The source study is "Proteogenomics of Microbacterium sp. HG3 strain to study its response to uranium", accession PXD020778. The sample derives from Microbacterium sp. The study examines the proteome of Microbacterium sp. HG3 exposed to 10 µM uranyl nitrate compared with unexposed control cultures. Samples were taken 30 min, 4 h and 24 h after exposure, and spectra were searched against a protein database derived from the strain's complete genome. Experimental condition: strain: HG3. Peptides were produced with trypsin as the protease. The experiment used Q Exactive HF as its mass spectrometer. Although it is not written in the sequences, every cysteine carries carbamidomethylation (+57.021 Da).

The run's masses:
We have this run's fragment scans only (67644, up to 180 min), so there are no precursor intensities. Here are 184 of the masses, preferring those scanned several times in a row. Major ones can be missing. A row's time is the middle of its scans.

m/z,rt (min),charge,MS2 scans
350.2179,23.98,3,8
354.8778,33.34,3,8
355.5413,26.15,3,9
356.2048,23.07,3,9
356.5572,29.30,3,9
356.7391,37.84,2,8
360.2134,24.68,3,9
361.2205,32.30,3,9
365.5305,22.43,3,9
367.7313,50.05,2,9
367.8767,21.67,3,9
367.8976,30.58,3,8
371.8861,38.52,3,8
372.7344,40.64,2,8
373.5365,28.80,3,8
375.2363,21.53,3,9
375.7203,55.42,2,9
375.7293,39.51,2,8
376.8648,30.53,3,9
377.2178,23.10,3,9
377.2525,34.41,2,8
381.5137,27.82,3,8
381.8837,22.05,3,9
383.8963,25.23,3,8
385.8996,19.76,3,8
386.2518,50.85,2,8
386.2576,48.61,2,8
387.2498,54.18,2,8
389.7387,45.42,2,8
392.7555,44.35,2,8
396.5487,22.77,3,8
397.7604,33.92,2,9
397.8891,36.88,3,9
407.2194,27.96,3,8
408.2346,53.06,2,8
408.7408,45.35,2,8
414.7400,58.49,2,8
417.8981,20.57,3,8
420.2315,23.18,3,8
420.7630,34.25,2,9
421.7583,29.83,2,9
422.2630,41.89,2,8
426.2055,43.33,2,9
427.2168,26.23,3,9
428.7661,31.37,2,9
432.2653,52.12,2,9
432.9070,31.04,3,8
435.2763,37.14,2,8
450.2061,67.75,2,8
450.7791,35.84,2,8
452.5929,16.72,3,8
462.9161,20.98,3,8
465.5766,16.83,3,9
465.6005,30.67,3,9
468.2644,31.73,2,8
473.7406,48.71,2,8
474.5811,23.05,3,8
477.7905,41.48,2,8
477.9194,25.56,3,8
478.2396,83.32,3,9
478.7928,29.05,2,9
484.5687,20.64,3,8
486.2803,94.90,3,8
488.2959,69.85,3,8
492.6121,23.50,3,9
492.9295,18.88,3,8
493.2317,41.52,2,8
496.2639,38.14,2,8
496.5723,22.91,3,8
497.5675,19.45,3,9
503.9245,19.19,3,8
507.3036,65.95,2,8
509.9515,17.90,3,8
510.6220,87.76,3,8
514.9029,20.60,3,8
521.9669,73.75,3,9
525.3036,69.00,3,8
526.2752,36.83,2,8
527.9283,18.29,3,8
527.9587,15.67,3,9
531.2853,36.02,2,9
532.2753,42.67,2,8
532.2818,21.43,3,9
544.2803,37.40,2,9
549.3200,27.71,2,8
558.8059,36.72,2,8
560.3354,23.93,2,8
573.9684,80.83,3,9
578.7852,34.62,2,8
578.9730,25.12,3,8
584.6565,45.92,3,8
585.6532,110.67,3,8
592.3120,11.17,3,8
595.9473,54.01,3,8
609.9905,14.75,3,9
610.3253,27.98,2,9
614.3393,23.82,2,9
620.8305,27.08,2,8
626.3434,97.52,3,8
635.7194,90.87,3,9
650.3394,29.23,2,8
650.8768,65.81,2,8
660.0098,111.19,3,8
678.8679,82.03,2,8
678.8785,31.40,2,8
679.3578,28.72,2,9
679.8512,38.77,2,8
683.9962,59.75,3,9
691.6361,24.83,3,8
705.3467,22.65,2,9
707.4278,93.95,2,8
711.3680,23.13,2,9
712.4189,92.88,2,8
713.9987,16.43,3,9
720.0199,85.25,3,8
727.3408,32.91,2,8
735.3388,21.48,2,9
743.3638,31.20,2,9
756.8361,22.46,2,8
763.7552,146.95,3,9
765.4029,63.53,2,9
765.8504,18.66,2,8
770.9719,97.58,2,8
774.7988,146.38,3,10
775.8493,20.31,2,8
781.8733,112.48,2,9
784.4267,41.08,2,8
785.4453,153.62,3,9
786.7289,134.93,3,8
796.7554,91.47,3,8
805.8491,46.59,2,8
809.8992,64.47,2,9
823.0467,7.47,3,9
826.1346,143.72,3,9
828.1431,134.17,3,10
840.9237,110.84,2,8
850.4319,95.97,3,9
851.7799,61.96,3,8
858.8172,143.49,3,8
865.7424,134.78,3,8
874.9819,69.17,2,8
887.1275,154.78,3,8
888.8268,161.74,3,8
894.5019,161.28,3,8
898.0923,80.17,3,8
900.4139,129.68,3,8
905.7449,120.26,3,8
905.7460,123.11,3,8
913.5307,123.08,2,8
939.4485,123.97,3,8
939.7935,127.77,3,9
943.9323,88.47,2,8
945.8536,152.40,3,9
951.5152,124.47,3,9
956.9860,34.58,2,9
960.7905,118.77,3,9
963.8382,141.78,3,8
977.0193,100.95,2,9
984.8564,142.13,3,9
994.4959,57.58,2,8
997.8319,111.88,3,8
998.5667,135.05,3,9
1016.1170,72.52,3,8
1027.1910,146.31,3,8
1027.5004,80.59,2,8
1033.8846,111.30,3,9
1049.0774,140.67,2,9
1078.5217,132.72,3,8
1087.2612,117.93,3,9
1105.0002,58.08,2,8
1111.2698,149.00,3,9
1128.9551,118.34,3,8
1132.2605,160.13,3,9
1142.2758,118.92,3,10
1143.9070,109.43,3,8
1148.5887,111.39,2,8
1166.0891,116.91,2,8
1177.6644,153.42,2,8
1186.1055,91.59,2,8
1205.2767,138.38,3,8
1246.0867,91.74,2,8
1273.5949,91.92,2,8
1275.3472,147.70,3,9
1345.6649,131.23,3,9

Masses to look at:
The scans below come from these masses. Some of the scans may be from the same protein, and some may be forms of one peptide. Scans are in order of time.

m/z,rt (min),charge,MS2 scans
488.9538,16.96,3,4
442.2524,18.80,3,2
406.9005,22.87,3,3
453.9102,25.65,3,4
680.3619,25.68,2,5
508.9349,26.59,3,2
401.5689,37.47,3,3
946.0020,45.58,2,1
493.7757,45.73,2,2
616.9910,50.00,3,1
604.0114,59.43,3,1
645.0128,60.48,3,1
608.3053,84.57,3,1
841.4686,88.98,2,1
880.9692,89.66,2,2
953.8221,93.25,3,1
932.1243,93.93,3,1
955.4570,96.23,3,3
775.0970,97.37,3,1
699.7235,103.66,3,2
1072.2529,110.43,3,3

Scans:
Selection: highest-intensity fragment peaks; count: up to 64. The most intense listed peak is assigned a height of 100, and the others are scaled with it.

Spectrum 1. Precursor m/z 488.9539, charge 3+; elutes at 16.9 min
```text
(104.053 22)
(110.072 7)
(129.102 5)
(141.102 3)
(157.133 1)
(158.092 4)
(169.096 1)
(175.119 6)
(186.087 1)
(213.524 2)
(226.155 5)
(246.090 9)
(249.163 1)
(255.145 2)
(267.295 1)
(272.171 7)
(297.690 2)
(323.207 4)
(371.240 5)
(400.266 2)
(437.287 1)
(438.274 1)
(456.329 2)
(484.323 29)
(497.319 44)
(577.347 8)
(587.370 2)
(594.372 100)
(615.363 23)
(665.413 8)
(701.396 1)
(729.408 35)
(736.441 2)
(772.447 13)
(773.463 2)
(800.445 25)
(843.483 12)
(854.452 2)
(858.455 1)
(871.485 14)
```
Assignments: 175.119 -> y(1) +R, 272.171 -> y(2) +P, 400.266 -> y(3) +K, 497.319 -> y(4) +P, 249.163 -> y(4)^2+, 594.372 -> y(5) +P, 297.690 -> y(5)^2+, 665.413 -> y(6) +A, 736.441 -> y(7) +A, 371.240 -> b(3) +RTL, 484.323 -> b(4) +L, 615.363 -> b(5) +M, 729.408 -> b(6) +N, 800.445 -> b(7) +A, 871.485 -> b(8) +A, 158.092 -> y(1)-NH3, 255.145 -> y(2)-NH3, 577.347 -> y(5)-NH3, 854.452 -> b(8)-NH3, 456.329 -> a(4), 587.370 -> a(5), 772.447 -> a(7), 843.483 -> a(8), 141.102 -> internal-AP-CO, 169.096 -> internal-AP, 186.087 -> internal-NA, 226.155 -> internal-PK, 246.090 -> internal-MN, 323.207 -> internal-PPK, 104.053 -> immonium M
Candidates, best first:
#1 RTLLMNAAPPKPR [near certain, 99%]
Protein: DNA topoisomerase (ATP-hydrolyzing) (F6W70_08890, A0AAD3ZZX7, Microbacterium maritypicum)

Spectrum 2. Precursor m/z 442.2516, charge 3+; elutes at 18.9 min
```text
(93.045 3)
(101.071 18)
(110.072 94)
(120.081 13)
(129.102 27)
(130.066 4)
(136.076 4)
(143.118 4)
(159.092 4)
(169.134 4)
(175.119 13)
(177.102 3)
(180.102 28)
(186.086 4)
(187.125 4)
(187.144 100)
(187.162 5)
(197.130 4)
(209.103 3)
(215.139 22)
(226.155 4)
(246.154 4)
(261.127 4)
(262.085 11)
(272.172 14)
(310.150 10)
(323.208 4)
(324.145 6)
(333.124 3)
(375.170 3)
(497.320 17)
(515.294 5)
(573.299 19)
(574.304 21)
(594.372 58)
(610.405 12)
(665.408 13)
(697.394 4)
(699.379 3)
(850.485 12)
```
Against scan 1, this peptide measures about 140.11 Da lighter. The peaks in common include that scan's y(1), y(2), y(4), y(5) and y(6).
Assignments: 175.119 -> y(1) +R, 272.172 -> y(2) +P, 497.320 -> y(4) +PK, 594.372 -> y(5) +P, 665.408 -> y(6) +A, 850.485 -> y(8) +NA, 215.139 -> b(2) +TL, 197.130 -> b(2)-H2O, 187.144 -> a(2), 186.086 -> internal-NA, 226.155 -> internal-PK, 261.127 -> internal-LM[+15.9949], 262.085 -> internal-M[+15.9949]N, 323.208 -> internal-PPK, 333.124 -> internal-M[+15.9949]NA, 375.170 -> internal-LM[+15.9949]N
Candidates, best first:
#1 TLLM[+15.9949]NAAPPKPR [near certain, 99%]
Protein: DNA topoisomerase (ATP-hydrolyzing) (F6W70_08890, A0AAD3ZZX7, Microbacterium maritypicum)

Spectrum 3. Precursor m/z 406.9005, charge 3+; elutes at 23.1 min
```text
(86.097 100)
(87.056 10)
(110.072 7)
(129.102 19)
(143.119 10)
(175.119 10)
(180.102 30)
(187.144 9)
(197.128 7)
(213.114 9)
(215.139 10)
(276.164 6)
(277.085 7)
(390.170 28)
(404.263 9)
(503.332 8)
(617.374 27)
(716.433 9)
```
Assignments: 404.263 -> y(3) +TRK, 503.332 -> y(4) +V, 617.374 -> y(5) +N, 390.170 -> b(3) +LM[+15.9949]E, 129.102 -> y(1)-H2O, 197.128 -> b(2)-CH4SO, 277.085 -> internal-M[+15.9949]E, 86.097 -> immonium L/I, 87.056 -> immonium N
Candidates, best first:
#1 LM[+15.9949]ELVNVTRK [near certain, 99%]

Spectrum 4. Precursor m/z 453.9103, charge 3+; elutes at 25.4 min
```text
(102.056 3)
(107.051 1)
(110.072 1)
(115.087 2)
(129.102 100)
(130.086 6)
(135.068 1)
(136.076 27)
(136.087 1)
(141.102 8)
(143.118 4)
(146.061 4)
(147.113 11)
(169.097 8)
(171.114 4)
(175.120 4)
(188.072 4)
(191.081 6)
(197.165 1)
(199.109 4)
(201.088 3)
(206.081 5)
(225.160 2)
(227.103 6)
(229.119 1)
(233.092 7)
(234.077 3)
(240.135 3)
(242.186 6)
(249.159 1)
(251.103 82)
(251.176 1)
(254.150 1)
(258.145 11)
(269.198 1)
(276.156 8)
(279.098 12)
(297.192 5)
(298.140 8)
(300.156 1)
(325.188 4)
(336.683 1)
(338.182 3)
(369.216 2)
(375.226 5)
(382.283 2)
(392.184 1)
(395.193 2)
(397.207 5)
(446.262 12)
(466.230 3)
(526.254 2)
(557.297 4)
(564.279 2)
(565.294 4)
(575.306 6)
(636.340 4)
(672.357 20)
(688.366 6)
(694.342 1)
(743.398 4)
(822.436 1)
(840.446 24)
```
Assignments: 147.113 -> y(1) +K, 276.156 -> y(2) +E, 375.226 -> y(3) +V, 446.262 -> y(4) +A, 575.306 -> y(5) +E, 672.357 -> y(6) +P, 336.683 -> y(6)^2+, 743.398 -> y(7) +A, 840.446 -> y(8) +P, 279.098 -> b(2) +DY, 392.184 -> b(3) +L, 688.366 -> b(6) +KPA, 129.102 -> y(1)-H2O, 130.086 -> y(1)-NH3, 258.145 -> y(2)-H2O, 557.297 -> y(5)-H2O, 822.436 -> y(8)-H2O, 251.103 -> a(2), 141.102 -> internal-PA-CO, 143.118 -> internal-AV-CO, 169.097 -> internal-PA, 171.114 -> internal-AV, 199.109 -> internal-PE-CO, 201.088 -> internal-EA, 227.103 -> internal-PE, 229.119 -> internal-VE, 242.186 -> internal-LK, 297.192 -> internal-KPA, 298.140 -> internal-APE, 300.156 -> internal-EAV, 395.193 -> internal-PAPE, 397.207 -> internal-PEAV, 466.230 -> internal-PAPEA, 526.254 -> internal-PEAVE, 102.056 -> immonium E, 136.076 -> immonium Y
Candidates, best first:
#1 DYLKPAPEAVEK [near certain, 99%]

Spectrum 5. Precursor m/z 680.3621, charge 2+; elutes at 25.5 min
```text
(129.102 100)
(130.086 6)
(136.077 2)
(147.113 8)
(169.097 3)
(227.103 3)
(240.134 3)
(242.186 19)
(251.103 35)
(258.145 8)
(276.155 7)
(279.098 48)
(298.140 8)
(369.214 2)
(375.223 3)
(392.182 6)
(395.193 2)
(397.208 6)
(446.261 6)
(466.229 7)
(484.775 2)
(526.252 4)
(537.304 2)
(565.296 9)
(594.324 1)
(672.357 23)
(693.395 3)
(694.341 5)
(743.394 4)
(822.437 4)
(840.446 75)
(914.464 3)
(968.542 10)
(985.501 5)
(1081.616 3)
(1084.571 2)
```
Same neutral mass as scan 4, at another charge and at about the same time. The peaks in common include scan 4's b(3), y(1), y(2), y(3), y(4), y(6), y(7) and y(8).
Assignments: 147.113 -> y(1) +K, 276.155 -> y(2) +E, 375.223 -> y(3) +V, 446.261 -> y(4) +A, 672.357 -> y(6) +PE, 743.394 -> y(7) +A, 840.446 -> y(8) +P, 968.542 -> y(9) +K, 484.775 -> y(9)^2+, 1081.616 -> y(10) +L, 279.098 -> b(2) +DY, 392.182 -> b(3) +L, 914.464 -> b(8), 985.501 -> b(9) +A, 1084.571 -> b(10) +V, 129.102 -> y(1)-H2O, 130.086 -> y(1)-NH3, 258.145 -> y(2)-H2O, 822.437 -> y(8)-H2O, 251.103 -> a(2), 169.097 -> internal-PA, 227.103 -> internal-PE, 242.186 -> internal-LK, 298.140 -> internal-APE, 395.193 -> internal-PAPE, 397.208 -> internal-PEAV, 466.229 -> internal-PAPEA, 526.252 -> internal-PEAVE, 565.296 -> internal-PAPEAV, 136.077 -> immonium Y
Candidates, best first:
#1 DYLKPAPEAVEK [near certain, 99%]

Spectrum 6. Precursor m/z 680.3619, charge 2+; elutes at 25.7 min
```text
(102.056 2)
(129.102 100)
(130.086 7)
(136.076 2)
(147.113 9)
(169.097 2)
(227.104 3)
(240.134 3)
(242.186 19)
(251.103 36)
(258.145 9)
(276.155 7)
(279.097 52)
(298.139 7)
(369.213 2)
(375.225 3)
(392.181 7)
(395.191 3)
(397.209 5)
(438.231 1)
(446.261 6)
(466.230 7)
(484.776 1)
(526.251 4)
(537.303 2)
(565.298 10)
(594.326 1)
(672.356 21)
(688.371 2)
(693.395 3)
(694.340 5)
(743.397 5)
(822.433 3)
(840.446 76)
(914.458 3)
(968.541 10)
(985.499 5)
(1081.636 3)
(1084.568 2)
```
Same neutral mass as scan 4, in a different charge state and at about the same time. The peaks in common include scan 4's b(6), y(1), y(2), y(3), y(4), y(6), y(7) and y(8).
Assignments: 147.113 -> y(1) +K, 276.155 -> y(2) +E, 375.225 -> y(3) +V, 446.261 -> y(4) +A, 672.356 -> y(6) +PE, 743.397 -> y(7) +A, 840.446 -> y(8) +P, 968.541 -> y(9) +K, 484.776 -> y(9)^2+, 279.097 -> b(2) +DY, 392.181 -> b(3) +L, 688.371 -> b(6) +KPA, 914.458 -> b(8) +PE, 985.499 -> b(9) +A, 1084.568 -> b(10) +V, 129.102 -> y(1)-H2O, 130.086 -> y(1)-NH3, 258.145 -> y(2)-H2O, 822.433 -> y(8)-H2O, 251.103 -> a(2), 169.097 -> internal-PA, 227.104 -> internal-PE, 242.186 -> internal-LK, 298.139 -> internal-APE, 395.191 -> internal-PAPE, 397.209 -> internal-PEAV, 466.230 -> internal-PAPEA, 526.251 -> internal-PEAVE, 565.298 -> internal-PAPEAV, 102.056 -> immonium E, 136.076 -> immonium Y
Candidates, best first:
#1 DYLKPAPEAVEK [near certain, 99%]

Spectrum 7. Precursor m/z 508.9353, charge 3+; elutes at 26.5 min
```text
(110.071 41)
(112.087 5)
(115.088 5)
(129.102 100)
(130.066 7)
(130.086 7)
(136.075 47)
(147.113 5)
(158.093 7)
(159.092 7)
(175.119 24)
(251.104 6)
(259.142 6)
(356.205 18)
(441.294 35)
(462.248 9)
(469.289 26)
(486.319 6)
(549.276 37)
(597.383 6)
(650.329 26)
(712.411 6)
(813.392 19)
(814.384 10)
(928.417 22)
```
Assignments: 175.119 -> y(1) +R, 462.248 -> y(3) +WT, 549.276 -> y(4) +S, 650.329 -> y(5) +T, 813.392 -> y(6) +Y, 928.417 -> y(7) +D, 356.205 -> b(3) +RAQ, 469.289 -> b(4) +L, 597.383 -> b(5) +K, 712.411 -> b(6) +D, 158.093 -> y(1)-NH3, 259.142 -> y(2)-NH3, 441.294 -> a(4), 112.087 -> immonium R-NH3, 136.075 -> immonium Y, 159.092 -> immonium W
Candidates, best first:
#1 RAQLKDYTSWTR [near certain, 99%]

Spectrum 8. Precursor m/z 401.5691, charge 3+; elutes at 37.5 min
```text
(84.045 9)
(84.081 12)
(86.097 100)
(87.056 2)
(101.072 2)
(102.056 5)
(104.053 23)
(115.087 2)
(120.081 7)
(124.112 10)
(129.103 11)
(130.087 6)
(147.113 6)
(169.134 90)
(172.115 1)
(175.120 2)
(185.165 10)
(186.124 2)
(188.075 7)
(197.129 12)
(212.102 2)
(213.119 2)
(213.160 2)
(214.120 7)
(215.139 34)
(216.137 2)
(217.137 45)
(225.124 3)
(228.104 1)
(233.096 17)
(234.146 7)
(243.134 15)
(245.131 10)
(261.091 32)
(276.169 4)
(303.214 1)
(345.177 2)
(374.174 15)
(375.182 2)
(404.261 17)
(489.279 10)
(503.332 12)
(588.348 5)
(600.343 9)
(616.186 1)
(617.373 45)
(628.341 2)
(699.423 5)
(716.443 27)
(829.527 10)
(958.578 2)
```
Relative to scan 3, the neutral mass is about 15.99 Da lighter. Recurring here: that scan's y(3), y(4) and y(5). Shifted by that mass: scan 3's b(3) to 374.174.
Assignments: 147.113 -> y(1) +K, 303.214 -> y(2) +R, 404.261 -> y(3) +T, 503.332 -> y(4) +V, 617.373 -> y(5) +N, 716.443 -> y(6) +V, 829.527 -> y(7) +L, 958.578 -> y(8) +E, 245.131 -> b(2) +LM, 374.174 -> b(3) +E, 129.103 -> y(1)-H2O, 130.087 -> y(1)-NH3, 600.343 -> y(5)-NH3, 699.423 -> y(6)-NH3, 217.137 -> a(2), 185.165 -> internal-LV-CO, 186.124 -> internal-VN-CO, 213.160 -> internal-LV, 214.120 -> internal-VN, 215.139 -> internal-EL-CO, 225.124 -> internal-EL-H2O, 233.096 -> internal-ME-CO, 243.134 -> internal-EL, 261.091 -> internal-ME, 84.045 -> immonium E-H2O, 84.081 -> immonium K-NH3, 86.097 -> immonium L/I, 87.056 -> immonium N, 102.056 -> immonium E, 104.053 -> immonium M
Candidates, best first:
#1 LMELVNVTRK [near certain, 99%]

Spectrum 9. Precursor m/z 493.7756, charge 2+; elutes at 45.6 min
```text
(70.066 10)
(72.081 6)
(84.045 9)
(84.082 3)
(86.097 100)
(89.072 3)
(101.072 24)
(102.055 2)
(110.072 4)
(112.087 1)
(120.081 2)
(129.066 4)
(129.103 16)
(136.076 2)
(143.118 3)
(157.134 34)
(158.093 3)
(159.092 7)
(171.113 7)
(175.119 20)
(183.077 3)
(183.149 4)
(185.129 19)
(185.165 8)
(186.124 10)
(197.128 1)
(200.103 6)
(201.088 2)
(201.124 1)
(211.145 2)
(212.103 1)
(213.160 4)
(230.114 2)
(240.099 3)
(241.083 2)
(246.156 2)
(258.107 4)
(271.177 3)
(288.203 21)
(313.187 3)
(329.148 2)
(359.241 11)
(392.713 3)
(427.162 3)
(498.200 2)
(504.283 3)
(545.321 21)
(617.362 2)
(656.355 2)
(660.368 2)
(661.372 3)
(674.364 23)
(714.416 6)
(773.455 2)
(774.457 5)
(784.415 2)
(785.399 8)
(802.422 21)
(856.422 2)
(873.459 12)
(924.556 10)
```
Assignments: 175.119 -> y(1) +R, 288.203 -> y(2) +L, 359.241 -> y(3) +A, 545.321 -> y(4) +W, 674.364 -> y(5) +E, 802.422 -> y(6) +Q, 873.459 -> y(7) +A, 185.129 -> b(2) +LA, 313.187 -> b(3) +Q, 158.093 -> y(1)-NH3, 271.177 -> y(2)-NH3, 656.355 -> y(5)-H2O, 784.415 -> y(6)-H2O, 785.399 -> y(6)-NH3, 392.713 -> y(6)-H2O^2+, 157.134 -> a(2), 200.103 -> internal-AQ, 230.114 -> internal-QE-CO, 240.099 -> internal-QE-H2O, 258.107 -> internal-QE, 329.148 -> internal-AQE, 84.045 -> immonium E-H2O, 86.097 -> immonium L/I, 101.072 -> immonium Q, 102.055 -> immonium E, 112.087 -> immonium R-NH3, 159.092 -> immonium W
Candidates, best first:
#1 LAQEWALR [near certain, 99%]
Protein: DNA topoisomerase (ATP-hydrolyzing) (F6W70_08890, A0AAD3ZZX7, Microbacterium maritypicum)

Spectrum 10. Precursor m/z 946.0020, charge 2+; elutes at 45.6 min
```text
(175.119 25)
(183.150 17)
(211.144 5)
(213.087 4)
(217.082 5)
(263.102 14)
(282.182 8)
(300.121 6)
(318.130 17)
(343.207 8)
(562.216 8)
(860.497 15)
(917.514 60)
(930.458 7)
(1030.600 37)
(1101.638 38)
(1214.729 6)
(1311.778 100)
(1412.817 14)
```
Assignments: 175.119 -> y(1) +R, 860.497 -> y(8), 917.514 -> y(9) +G, 1030.600 -> y(10) +L, 1101.638 -> y(11) +A, 1214.729 -> y(12) +I, 1311.778 -> y(13) +P, 1412.817 -> y(14) +T, 263.102 -> b(2) +FD, 562.216 -> b(5)-H2O, 183.150 -> internal-PI-CO, 211.144 -> internal-PI, 217.082 -> internal-SE, 282.182 -> internal-PIA, 300.121 -> internal-SET-H2O, 318.130 -> internal-SET
Candidates, best first:
#1 FDSETPIALGTAQGTVKR [near certain, 99%]
Protein: DNA topoisomerase (ATP-hydrolyzing) (F6W70_08890, A0AAD3ZZX7, Microbacterium maritypicum)

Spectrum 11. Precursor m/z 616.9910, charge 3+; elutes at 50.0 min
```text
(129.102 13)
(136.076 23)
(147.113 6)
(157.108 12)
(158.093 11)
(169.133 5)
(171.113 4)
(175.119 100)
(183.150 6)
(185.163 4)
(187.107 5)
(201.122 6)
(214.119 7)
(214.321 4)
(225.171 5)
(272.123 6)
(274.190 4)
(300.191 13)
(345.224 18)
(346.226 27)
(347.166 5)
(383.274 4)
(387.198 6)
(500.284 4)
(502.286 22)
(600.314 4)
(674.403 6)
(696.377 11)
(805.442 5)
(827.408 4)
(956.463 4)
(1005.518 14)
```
Assignments: 175.119 -> y(1) +R, 387.198 -> y(3) +PD, 383.274 -> b(3) +RIL, 674.403 -> b(5) +YQ, 805.442 -> b(6) +M, 1005.518 -> b(8) +AE, 157.108 -> y(1)-H2O, 158.093 -> y(1)-NH3, 696.377 -> y(6)-NH3, 827.408 -> y(7)-NH3, 956.463 -> y(8)-NH3, 171.113 -> internal-GL, 136.076 -> immonium Y
Candidates, best first:
#1 RILYQMAEMGLRPDR [very likely, 90%]
Protein: DNA topoisomerase (ATP-hydrolyzing) (F6W70_08890, A0AAD3ZZX7, Microbacterium maritypicum)

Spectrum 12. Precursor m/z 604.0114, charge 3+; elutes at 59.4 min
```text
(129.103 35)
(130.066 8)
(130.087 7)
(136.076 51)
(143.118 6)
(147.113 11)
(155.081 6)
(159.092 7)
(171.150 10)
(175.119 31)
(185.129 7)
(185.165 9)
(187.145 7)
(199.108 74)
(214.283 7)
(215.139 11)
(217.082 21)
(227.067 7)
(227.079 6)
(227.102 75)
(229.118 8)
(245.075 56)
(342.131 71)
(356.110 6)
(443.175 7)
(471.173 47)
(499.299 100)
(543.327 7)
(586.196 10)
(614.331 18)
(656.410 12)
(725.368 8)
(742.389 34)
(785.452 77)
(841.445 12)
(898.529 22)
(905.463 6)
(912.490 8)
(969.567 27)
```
Assignments: 175.119 -> y(1) +R, 499.299 -> y(5), 614.331 -> y(6) +D, 742.389 -> y(7) +Q, 841.445 -> y(8) +V, 912.490 -> y(9) +A, 543.327 -> b(5), 656.410 -> b(6) +L, 785.452 -> b(7) +E, 898.529 -> b(8) +I, 969.567 -> b(9) +A, 725.368 -> y(7)-NH3
Candidates, best first:
#1 TRTLALEIAVQDPAGVR [near certain, 99%]
Protein: PF03932 family protein CutC (cutC, A0AAJ5VAC6, Microbacterium maritypicum)

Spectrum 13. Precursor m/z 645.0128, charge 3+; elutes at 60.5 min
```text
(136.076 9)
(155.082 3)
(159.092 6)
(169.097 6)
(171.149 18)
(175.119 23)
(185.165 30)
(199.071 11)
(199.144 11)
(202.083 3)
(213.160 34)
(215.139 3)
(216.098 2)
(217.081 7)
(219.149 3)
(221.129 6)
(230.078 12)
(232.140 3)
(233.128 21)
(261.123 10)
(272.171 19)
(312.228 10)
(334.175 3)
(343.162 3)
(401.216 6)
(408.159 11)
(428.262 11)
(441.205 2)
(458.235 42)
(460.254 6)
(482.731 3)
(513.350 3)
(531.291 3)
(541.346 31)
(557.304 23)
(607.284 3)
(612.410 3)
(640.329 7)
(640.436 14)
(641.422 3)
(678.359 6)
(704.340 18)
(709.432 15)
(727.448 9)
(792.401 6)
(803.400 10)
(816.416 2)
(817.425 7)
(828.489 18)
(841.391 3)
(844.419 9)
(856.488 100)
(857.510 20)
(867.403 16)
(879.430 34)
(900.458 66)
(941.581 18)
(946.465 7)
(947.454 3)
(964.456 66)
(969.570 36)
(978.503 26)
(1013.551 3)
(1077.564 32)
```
Assignments: 175.119 -> y(1) +R, 401.216 -> y(3) +PE, 458.235 -> y(4) +G, 557.304 -> y(5) +V, 704.340 -> y(6) +M[+15.9949], 867.403 -> y(7) +Y, 964.456 -> y(8) +P, 482.731 -> y(8)^2+, 428.262 -> b(4), 541.346 -> b(5) +I, 727.448 -> b(7) +VS, 856.488 -> b(8) +E, 969.570 -> b(9) +L, 441.205 -> y(4)-NH3, 803.400 -> y(7)-CH4SO, 900.458 -> y(8)-CH4SO, 709.432 -> b(7)-H2O, 513.350 -> a(5), 828.489 -> a(8), 941.581 -> a(9), 155.082 -> internal-GP, 185.165 -> internal-IV-CO, 199.071 -> internal-SE-H2O, 213.160 -> internal-IV, 217.081 -> internal-SE, 233.128 -> internal-PY-CO, 261.123 -> internal-PY, 408.159 -> internal-PYM[+15.9949], 136.076 -> immonium Y
Candidates, best first:
#1 RTGIIVSELPYM[+15.9949]VGPER [near certain, 99%]
Protein: DNA topoisomerase (ATP-hydrolyzing) (F6W70_08890, A0AAD3ZZX7, Microbacterium maritypicum)

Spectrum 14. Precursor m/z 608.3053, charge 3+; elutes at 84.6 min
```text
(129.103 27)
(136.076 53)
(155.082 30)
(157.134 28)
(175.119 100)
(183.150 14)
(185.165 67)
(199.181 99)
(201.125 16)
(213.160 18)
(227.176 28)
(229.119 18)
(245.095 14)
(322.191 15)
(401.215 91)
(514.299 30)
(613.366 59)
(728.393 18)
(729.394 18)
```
Assignments: nothing assigned
Candidates, best first: none found

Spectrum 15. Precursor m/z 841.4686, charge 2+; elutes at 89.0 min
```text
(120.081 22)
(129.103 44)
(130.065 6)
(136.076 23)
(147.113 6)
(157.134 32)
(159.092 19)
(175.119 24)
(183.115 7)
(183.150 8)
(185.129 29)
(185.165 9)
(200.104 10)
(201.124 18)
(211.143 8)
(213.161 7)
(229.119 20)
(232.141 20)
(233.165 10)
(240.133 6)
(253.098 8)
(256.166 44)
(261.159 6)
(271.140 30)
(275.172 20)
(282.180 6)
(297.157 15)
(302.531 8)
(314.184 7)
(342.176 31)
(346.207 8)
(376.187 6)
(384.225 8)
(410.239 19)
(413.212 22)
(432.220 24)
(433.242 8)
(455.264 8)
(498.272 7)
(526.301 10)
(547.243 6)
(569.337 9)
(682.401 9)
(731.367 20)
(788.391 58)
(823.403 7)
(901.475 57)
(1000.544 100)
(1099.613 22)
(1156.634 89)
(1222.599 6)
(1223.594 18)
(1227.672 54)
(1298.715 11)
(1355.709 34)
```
Assignments: 175.119 -> y(1) +R, 232.141 -> y(2) +G, 432.220 -> y(4) +AE, 547.243 -> y(5) +D, 731.367 -> y(7) +AL, 788.391 -> y(8) +G, 901.475 -> y(9) +I, 1000.544 -> y(10) +V, 1099.613 -> y(11) +V, 1156.634 -> y(12) +G, 1227.672 -> y(13) +A, 1298.715 -> y(14) +A, 185.129 -> b(2) +AI, 256.166 -> b(3) +A, 384.225 -> b(5) +AG, 455.264 -> b(6) +A, 526.301 -> b(7) +A, 157.134 -> a(2), 185.165 -> internal-VI-CO, 200.104 -> internal-AAG, 201.124 -> internal-LD-CO, 213.161 -> internal-VI, 229.119 -> internal-LD, 271.140 -> internal-AAGA
Candidates, best first:
#1 AIAAGAAGVVIGALDAEGR [near certain, 99%]
Protein: PF03932 family protein CutC (cutC, A0AAJ5VAC6, Microbacterium maritypicum)

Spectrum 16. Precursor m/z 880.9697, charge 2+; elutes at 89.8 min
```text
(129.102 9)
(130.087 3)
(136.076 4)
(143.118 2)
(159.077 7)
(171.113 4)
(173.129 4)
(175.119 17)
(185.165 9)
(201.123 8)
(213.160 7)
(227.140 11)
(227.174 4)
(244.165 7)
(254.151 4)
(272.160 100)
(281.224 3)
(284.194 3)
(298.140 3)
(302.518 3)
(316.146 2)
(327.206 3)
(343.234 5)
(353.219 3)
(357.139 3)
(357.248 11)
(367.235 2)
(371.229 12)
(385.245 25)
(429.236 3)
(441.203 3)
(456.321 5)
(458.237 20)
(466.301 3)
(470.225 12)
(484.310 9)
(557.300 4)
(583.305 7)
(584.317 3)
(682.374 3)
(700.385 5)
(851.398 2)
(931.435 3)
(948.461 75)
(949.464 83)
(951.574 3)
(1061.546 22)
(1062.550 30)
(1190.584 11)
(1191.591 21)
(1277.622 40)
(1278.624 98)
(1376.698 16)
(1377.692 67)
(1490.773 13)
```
Compared with scan 13, the neutral mass is about 172.09 Da lighter. Recurring here: scan 13's y(1), y(4) and y(5).
Assignments: 175.119 -> y(1) +R, 458.237 -> y(4) +GPE, 557.300 -> y(5) +V, 851.398 -> y(7) +YM, 948.461 -> y(8) +P, 1061.546 -> y(9) +L, 1190.584 -> y(10) +E, 1277.622 -> y(11) +S, 1376.698 -> y(12) +V, 159.077 -> b(2) +TG, 272.160 -> b(3) +I, 385.245 -> b(4) +I, 484.310 -> b(5) +V, 700.385 -> b(7) +SE, 441.203 -> y(4)-NH3, 931.435 -> y(8)-NH3, 254.151 -> b(3)-H2O, 367.235 -> b(4)-H2O, 466.301 -> b(5)-H2O, 682.374 -> b(7)-H2O, 244.165 -> a(3), 357.248 -> a(4), 456.321 -> a(5), 143.118 -> internal-GI-CO, 171.113 -> internal-GI, 185.165 -> internal-IV-CO, 213.160 -> internal-IV, 227.174 -> internal-II, 429.236 -> internal-IVSE, 136.076 -> immonium Y, 949.464 -> y(8) iso1
Candidates, best first:
#1 TGIIVSELPYMVGPER [near certain, 99%]
Protein: DNA topoisomerase (ATP-hydrolyzing) (F6W70_08890, A0AAD3ZZX7, Microbacterium maritypicum)

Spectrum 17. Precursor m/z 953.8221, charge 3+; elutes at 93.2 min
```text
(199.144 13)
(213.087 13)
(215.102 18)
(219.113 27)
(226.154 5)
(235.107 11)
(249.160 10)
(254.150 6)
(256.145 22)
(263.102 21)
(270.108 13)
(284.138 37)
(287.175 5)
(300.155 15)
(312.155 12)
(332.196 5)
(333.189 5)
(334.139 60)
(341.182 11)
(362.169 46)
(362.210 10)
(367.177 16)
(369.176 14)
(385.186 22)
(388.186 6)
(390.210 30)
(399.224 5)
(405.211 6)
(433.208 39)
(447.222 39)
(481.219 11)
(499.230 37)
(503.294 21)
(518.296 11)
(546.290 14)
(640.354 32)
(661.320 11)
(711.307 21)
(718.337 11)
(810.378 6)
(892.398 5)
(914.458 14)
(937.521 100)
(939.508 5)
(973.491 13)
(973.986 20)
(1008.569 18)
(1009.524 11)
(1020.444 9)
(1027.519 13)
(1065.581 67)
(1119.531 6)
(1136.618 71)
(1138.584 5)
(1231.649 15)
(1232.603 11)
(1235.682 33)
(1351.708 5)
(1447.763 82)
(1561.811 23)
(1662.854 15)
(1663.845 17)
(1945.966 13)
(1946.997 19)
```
Assignments: 333.189 -> y(3) +GTR, 390.210 -> y(4) +G, 503.294 -> y(5) +L, 640.354 -> y(6) +H, 937.521 -> y(9) +PTV, 1008.569 -> y(10) +A, 1065.581 -> y(11) +G, 1136.618 -> y(12) +A, 1235.682 -> y(13) +V, 1447.763 -> y(15) +PD, 1561.811 -> y(16) +N, 1662.854 -> y(17) +T, 1945.966 -> y(19) +PW, 973.491 -> y(19)^2+, 215.102 -> b(2) +VD, 362.169 -> b(3) +F, 433.208 -> b(4) +A, 546.290 -> b(5) +L, 661.320 -> b(6) +D, 718.337 -> b(7) +G, 914.458 -> b(9) +PV, 405.211 -> a(4), 518.296 -> a(5), 213.087 -> internal-PD, 219.113 -> internal-FA, 235.107 -> internal-DF-CO, 254.150 -> internal-GPV, 256.145 -> internal-PW-CO, 263.102 -> internal-DF, 270.108 -> internal-DGP, 284.138 -> internal-PW, 300.155 -> internal-ALD, 312.155 -> internal-PDV, 332.196 -> internal-FAL, 334.139 -> internal-DFA, 367.177 -> internal-PWT-H2O, 369.176 -> internal-DGPV, 385.186 -> internal-PWT, 447.222 -> internal-DFAL, 499.230 -> internal-PWTN, 711.307 -> internal-PWTNPD, 973.986 -> y(19)^2+ iso1, 1663.845 -> y(17) iso1
Candidates, best first:
#1 VDFALDGPVPWTNPDVAGAPTVHLGGTR [near certain, 99%]

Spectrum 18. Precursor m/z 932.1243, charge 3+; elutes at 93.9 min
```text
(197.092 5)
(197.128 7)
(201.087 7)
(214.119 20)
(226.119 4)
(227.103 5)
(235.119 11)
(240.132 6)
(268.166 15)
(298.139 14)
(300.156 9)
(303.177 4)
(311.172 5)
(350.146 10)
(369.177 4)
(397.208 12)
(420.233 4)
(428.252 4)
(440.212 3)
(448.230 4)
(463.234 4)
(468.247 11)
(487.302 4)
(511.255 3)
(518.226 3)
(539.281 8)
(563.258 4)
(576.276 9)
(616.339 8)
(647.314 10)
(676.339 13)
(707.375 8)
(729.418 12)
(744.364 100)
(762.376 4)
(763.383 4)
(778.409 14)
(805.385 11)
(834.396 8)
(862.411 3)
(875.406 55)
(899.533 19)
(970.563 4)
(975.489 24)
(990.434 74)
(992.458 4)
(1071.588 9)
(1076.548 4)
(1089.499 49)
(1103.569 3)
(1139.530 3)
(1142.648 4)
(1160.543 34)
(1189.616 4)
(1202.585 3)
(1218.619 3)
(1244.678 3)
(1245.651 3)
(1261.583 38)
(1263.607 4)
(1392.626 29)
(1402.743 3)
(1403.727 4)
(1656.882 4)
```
Assignments: 576.276 -> y(5), 647.314 -> y(6) +A, 744.364 -> y(7) +P, 875.406 -> y(8) +M, 990.434 -> y(9) +D, 1089.499 -> y(10) +V, 1160.543 -> y(11) +A, 1261.583 -> y(12) +T, 1392.626 -> y(13) +M, 214.119 -> b(2) +VN, 311.172 -> b(3) +P, 448.230 -> b(4) +H, 563.258 -> b(5) +D, 676.339 -> b(6) +I, 805.385 -> b(7) +E, 862.411 -> b(8) +G, 975.489 -> b(9) +L, 1218.619 -> b(11) +KD, 1402.743 -> b(13) +AI, 197.092 -> b(2)-NH3, 420.233 -> a(4), 226.119 -> internal-PAG, 235.119 -> internal-PH, 300.156 -> internal-IEG, 350.146 -> internal-PHD, 428.252 -> internal-EGLK, 463.234 -> internal-PHDI
Candidates, best first:
#1 VNPHDIEGLKDAIMTAVDMPAGEQSR [near certain, 99%]

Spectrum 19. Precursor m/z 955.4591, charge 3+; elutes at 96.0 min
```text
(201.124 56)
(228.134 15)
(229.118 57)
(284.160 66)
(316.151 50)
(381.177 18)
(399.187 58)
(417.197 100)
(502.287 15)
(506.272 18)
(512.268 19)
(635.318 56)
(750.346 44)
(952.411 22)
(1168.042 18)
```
Assignments: 506.272 -> y(4), 635.318 -> y(5) +E, 750.346 -> y(6) +D, 952.411 -> y(8) +SD, 1168.042 -> y(21)^2+, 417.197 -> b(4), 284.160 -> b(3)-H2O, 399.187 -> b(4)-H2O, 512.268 -> b(5)-H2O, 201.124 -> internal-SI, 228.134 -> internal-LN, 229.118 -> internal-ID, 316.151 -> internal-SID
Candidates, best first:
#1 TSIDLNSDLGENVADRIVSDDESMLR [toss-up, 60%]

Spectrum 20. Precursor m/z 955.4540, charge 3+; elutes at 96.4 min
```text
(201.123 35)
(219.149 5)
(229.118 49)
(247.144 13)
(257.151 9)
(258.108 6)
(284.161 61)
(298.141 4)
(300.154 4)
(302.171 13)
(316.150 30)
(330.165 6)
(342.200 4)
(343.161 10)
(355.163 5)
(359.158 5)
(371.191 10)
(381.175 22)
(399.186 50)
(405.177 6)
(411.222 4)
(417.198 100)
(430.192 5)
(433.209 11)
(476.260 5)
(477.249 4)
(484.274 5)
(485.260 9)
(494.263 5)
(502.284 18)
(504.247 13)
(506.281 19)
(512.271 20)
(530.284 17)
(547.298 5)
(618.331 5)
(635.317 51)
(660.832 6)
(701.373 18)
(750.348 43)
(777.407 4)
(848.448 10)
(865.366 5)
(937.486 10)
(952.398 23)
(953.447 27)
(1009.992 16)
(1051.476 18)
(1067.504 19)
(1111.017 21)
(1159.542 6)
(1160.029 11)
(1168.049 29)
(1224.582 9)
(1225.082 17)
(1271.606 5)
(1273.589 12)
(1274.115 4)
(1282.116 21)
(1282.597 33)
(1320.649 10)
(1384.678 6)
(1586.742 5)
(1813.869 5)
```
Assignments: 506.281 -> y(4), 635.317 -> y(5) +E, 750.348 -> y(6) +D, 865.366 -> y(7) +D, 952.398 -> y(8) +S, 1051.476 -> y(9) +V, 1320.649 -> y(11) +RI, 660.832 -> y(11)^2+, 953.447 -> y(17)^2+, 1009.992 -> y(18)^2+ +L, 1067.504 -> y(19)^2+ +D, 1111.017 -> y(20)^2+ +S, 1168.049 -> y(21)^2+ +N, 1224.582 -> y(22)^2+ +L, 1282.116 -> y(23)^2+ +D, 302.171 -> b(3) +TSI, 417.198 -> b(4) +D, 530.284 -> b(5) +L, 1813.869 -> b(17), 1159.542 -> y(21)-NH3^2+, 1273.589 -> y(23)-NH3^2+, 284.161 -> b(3)-H2O, 399.186 -> b(4)-H2O, 512.271 -> b(5)-H2O, 502.284 -> a(5), 201.123 -> internal-SI, 229.118 -> internal-ID, 298.141 -> internal-SID-H2O, 300.154 -> internal-LGE, 316.150 -> internal-SID, 342.200 -> internal-IDL, 343.161 -> internal-DLN, 430.192 -> internal-DLNS, 1225.082 -> y(22)^2+ iso1
Candidates, best first:
#1 TSIDLNSDLGENVADRIVSDDESMLR [near certain, 99%]

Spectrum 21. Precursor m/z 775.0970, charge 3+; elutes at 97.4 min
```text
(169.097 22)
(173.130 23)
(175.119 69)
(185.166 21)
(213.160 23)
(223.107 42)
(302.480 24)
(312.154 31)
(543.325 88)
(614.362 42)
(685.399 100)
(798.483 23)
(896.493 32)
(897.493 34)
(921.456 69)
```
Assignments: 175.119 -> y(1) +R, 543.325 -> y(5), 614.362 -> y(6) +A, 685.399 -> y(7) +A, 798.483 -> y(8) +L, 169.097 -> internal-PA, 312.154 -> internal-PVD
Candidates, best first:
#1 FSPVDLPSVPATSVQLAAGTPLR [toss-up, 60%]
Protein: DNA topoisomerase (ATP-hydrolyzing) (F6W70_08890, A0AAD3ZZX7, Microbacterium maritypicum), if the peptide is right

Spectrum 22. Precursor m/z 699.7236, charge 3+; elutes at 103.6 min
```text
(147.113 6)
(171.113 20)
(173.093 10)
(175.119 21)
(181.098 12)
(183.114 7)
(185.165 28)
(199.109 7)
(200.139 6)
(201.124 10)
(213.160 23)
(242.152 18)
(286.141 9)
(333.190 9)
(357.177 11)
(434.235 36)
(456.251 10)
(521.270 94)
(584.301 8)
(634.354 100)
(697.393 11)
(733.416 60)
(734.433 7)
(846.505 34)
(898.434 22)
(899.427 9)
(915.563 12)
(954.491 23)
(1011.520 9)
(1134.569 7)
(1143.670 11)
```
Assignments: 175.119 -> y(1) +R, 333.190 -> y(3) +TG, 434.235 -> y(4) +T, 521.270 -> y(5) +S, 634.354 -> y(6) +L, 733.416 -> y(7) +V, 846.505 -> y(8) +L, 1143.670 -> y(11) +PTV, 456.251 -> b(5), 584.301 -> b(6) +Q, 697.393 -> b(7) +I, 954.491 -> b(10) +ADA, 1134.569 -> b(12)-H2O, 200.139 -> a(3), 171.113 -> internal-AV, 181.098 -> internal-PT-H2O, 183.114 -> internal-TV-H2O, 185.165 -> internal-VL-CO, 199.109 -> internal-PT, 201.124 -> internal-TV, 213.160 -> internal-VL, 242.152 -> internal-LQ, 286.141 -> internal-AVD, 357.177 -> internal-DLQ
Candidates, best first:
#1 GAVDLQIADAPTVLVLSTTGR [near certain, 99%]
Protein: DNA topoisomerase (ATP-hydrolyzing) (F6W70_08890, A0AAD3ZZX7, Microbacterium maritypicum)

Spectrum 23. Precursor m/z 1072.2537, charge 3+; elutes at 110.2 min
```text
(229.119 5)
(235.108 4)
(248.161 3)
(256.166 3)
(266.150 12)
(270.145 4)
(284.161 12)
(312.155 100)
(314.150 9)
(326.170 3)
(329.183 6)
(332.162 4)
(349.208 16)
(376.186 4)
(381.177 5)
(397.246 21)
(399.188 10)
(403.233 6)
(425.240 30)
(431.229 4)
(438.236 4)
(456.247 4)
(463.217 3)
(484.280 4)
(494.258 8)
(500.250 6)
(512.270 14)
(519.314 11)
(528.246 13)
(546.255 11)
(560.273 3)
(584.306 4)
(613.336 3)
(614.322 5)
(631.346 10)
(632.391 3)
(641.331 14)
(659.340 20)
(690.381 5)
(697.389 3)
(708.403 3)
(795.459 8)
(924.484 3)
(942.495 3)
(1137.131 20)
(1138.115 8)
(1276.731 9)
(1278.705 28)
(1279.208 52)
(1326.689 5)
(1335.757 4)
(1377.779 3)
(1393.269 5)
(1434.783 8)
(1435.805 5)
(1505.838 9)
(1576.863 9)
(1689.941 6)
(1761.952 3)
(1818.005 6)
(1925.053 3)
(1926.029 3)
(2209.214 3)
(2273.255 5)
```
Assignments: 248.161 -> y(2) +TK, 349.208 -> y(3) +T, 519.314 -> y(5) +GI, 632.391 -> y(6) +L, 795.459 -> y(7) +Y, 1276.731 -> y(11), 1377.779 -> y(12) +T, 1434.783 -> y(13) +G, 1505.838 -> y(14) +A, 1576.863 -> y(15) +A, 1689.941 -> y(16) +L, 1818.005 -> y(17) +Q, 2273.255 -> y(22), 1137.131 -> y(22)^2+, 1278.705 -> y(25)^2+ +PSV, 235.108 -> b(2) +FS, 332.162 -> b(3) +P, 431.229 -> b(4) +V, 546.255 -> b(5) +D, 659.340 -> b(6) +L, 942.495 -> b(9) +PSV, 314.150 -> b(3)-H2O, 528.246 -> b(5)-H2O, 641.331 -> b(6)-H2O, 924.484 -> b(9)-H2O, 403.233 -> a(4), 631.346 -> a(6), 256.166 -> internal-LAA, 266.150 -> internal-SPV-H2O, 270.145 -> internal-PAT, 284.161 -> internal-SPV, 312.155 -> internal-PVD, 326.170 -> internal-DLP, 397.246 -> internal-LPSV, 399.188 -> internal-SPVD, 425.240 -> internal-PVDL, 456.247 -> internal-PATSV, 584.306 -> internal-PATSVQ, 1279.208 -> y(25)^2+ iso1
Candidates, best first:
#1 FSPVDLPSVPATSVQLAAGTPLRDYLGITTK [near certain, 99%]
Protein: DNA topoisomerase (ATP-hydrolyzing) (F6W70_08890, A0AAD3ZZX7, Microbacterium maritypicum)

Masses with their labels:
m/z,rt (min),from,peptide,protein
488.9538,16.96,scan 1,RTLLMNAAPPKPR,DNA topoisomerase (ATP-hydrolyzing) (A0AAD3ZZX7)
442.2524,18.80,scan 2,TLLM[+15.9949]NAAPPKPR,DNA topoisomerase (ATP-hydrolyzing) (A0AAD3ZZX7)
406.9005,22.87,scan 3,LM[+15.9949]ELVNVTRK,-
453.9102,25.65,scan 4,DYLKPAPEAVEK,-
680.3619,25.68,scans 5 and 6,DYLKPAPEAVEK,-
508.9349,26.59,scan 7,RAQLKDYTSWTR,-
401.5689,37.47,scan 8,LMELVNVTRK,-
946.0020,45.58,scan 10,FDSETPIALGTAQGTVKR,DNA topoisomerase (ATP-hydrolyzing) (A0AAD3ZZX7)
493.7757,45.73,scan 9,LAQEWALR,DNA topoisomerase (ATP-hydrolyzing) (A0AAD3ZZX7)
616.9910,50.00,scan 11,RILYQMAEMGLRPDR,DNA topoisomerase (ATP-hydrolyzing) (A0AAD3ZZX7)
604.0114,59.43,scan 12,TRTLALEIAVQDPAGVR,cutC
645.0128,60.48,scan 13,RTGIIVSELPYM[+15.9949]VGPER,DNA topoisomerase (ATP-hydrolyzing) (A0AAD3ZZX7)
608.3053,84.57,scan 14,not assigned,-
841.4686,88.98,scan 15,AIAAGAAGVVIGALDAEGR,cutC
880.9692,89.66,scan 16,TGIIVSELPYMVGPER,DNA topoisomerase (ATP-hydrolyzing) (A0AAD3ZZX7)
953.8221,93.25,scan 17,VDFALDGPVPWTNPDVAGAPTVHLGGTR,-
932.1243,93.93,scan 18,VNPHDIEGLKDAIMTAVDMPAGEQSR,-
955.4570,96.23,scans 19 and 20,TSIDLNSDLGENVADRIVSDDESMLR,-
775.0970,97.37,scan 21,FSPVDLPSVPATSVQLAAGTPLR (uncertain),"DNA topoisomerase (ATP-hydrolyzing) (A0AAD3ZZX7), if the peptide is right"
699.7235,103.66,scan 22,GAVDLQIADAPTVLVLSTTGR,DNA topoisomerase (ATP-hydrolyzing) (A0AAD3ZZX7)
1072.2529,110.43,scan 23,FSPVDLPSVPATSVQLAAGTPLRDYLGITTK,DNA topoisomerase (ATP-hydrolyzing) (A0AAD3ZZX7)

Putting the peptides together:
- Scans 1, 2, 9, 10, 11, 13, 16, 22 and 23: 9 peptides of DNA topoisomerase (ATP-hydrolyzing) (F6W70_08890, A0AAD3ZZX7, Microbacterium maritypicum). These scans cover residues 53-67, 98-105, 260-276, 489-501, 505-525, 573-603 and 613-630 of its 813 residues. Scan 21 may belong here too.
- Scans 12 and 15: 2 peptides of PF03932 family protein CutC (cutC, A0AAJ5VAC6, Microbacterium maritypicum). These scans cover residues 2-18 and 88-106 of its 245 residues.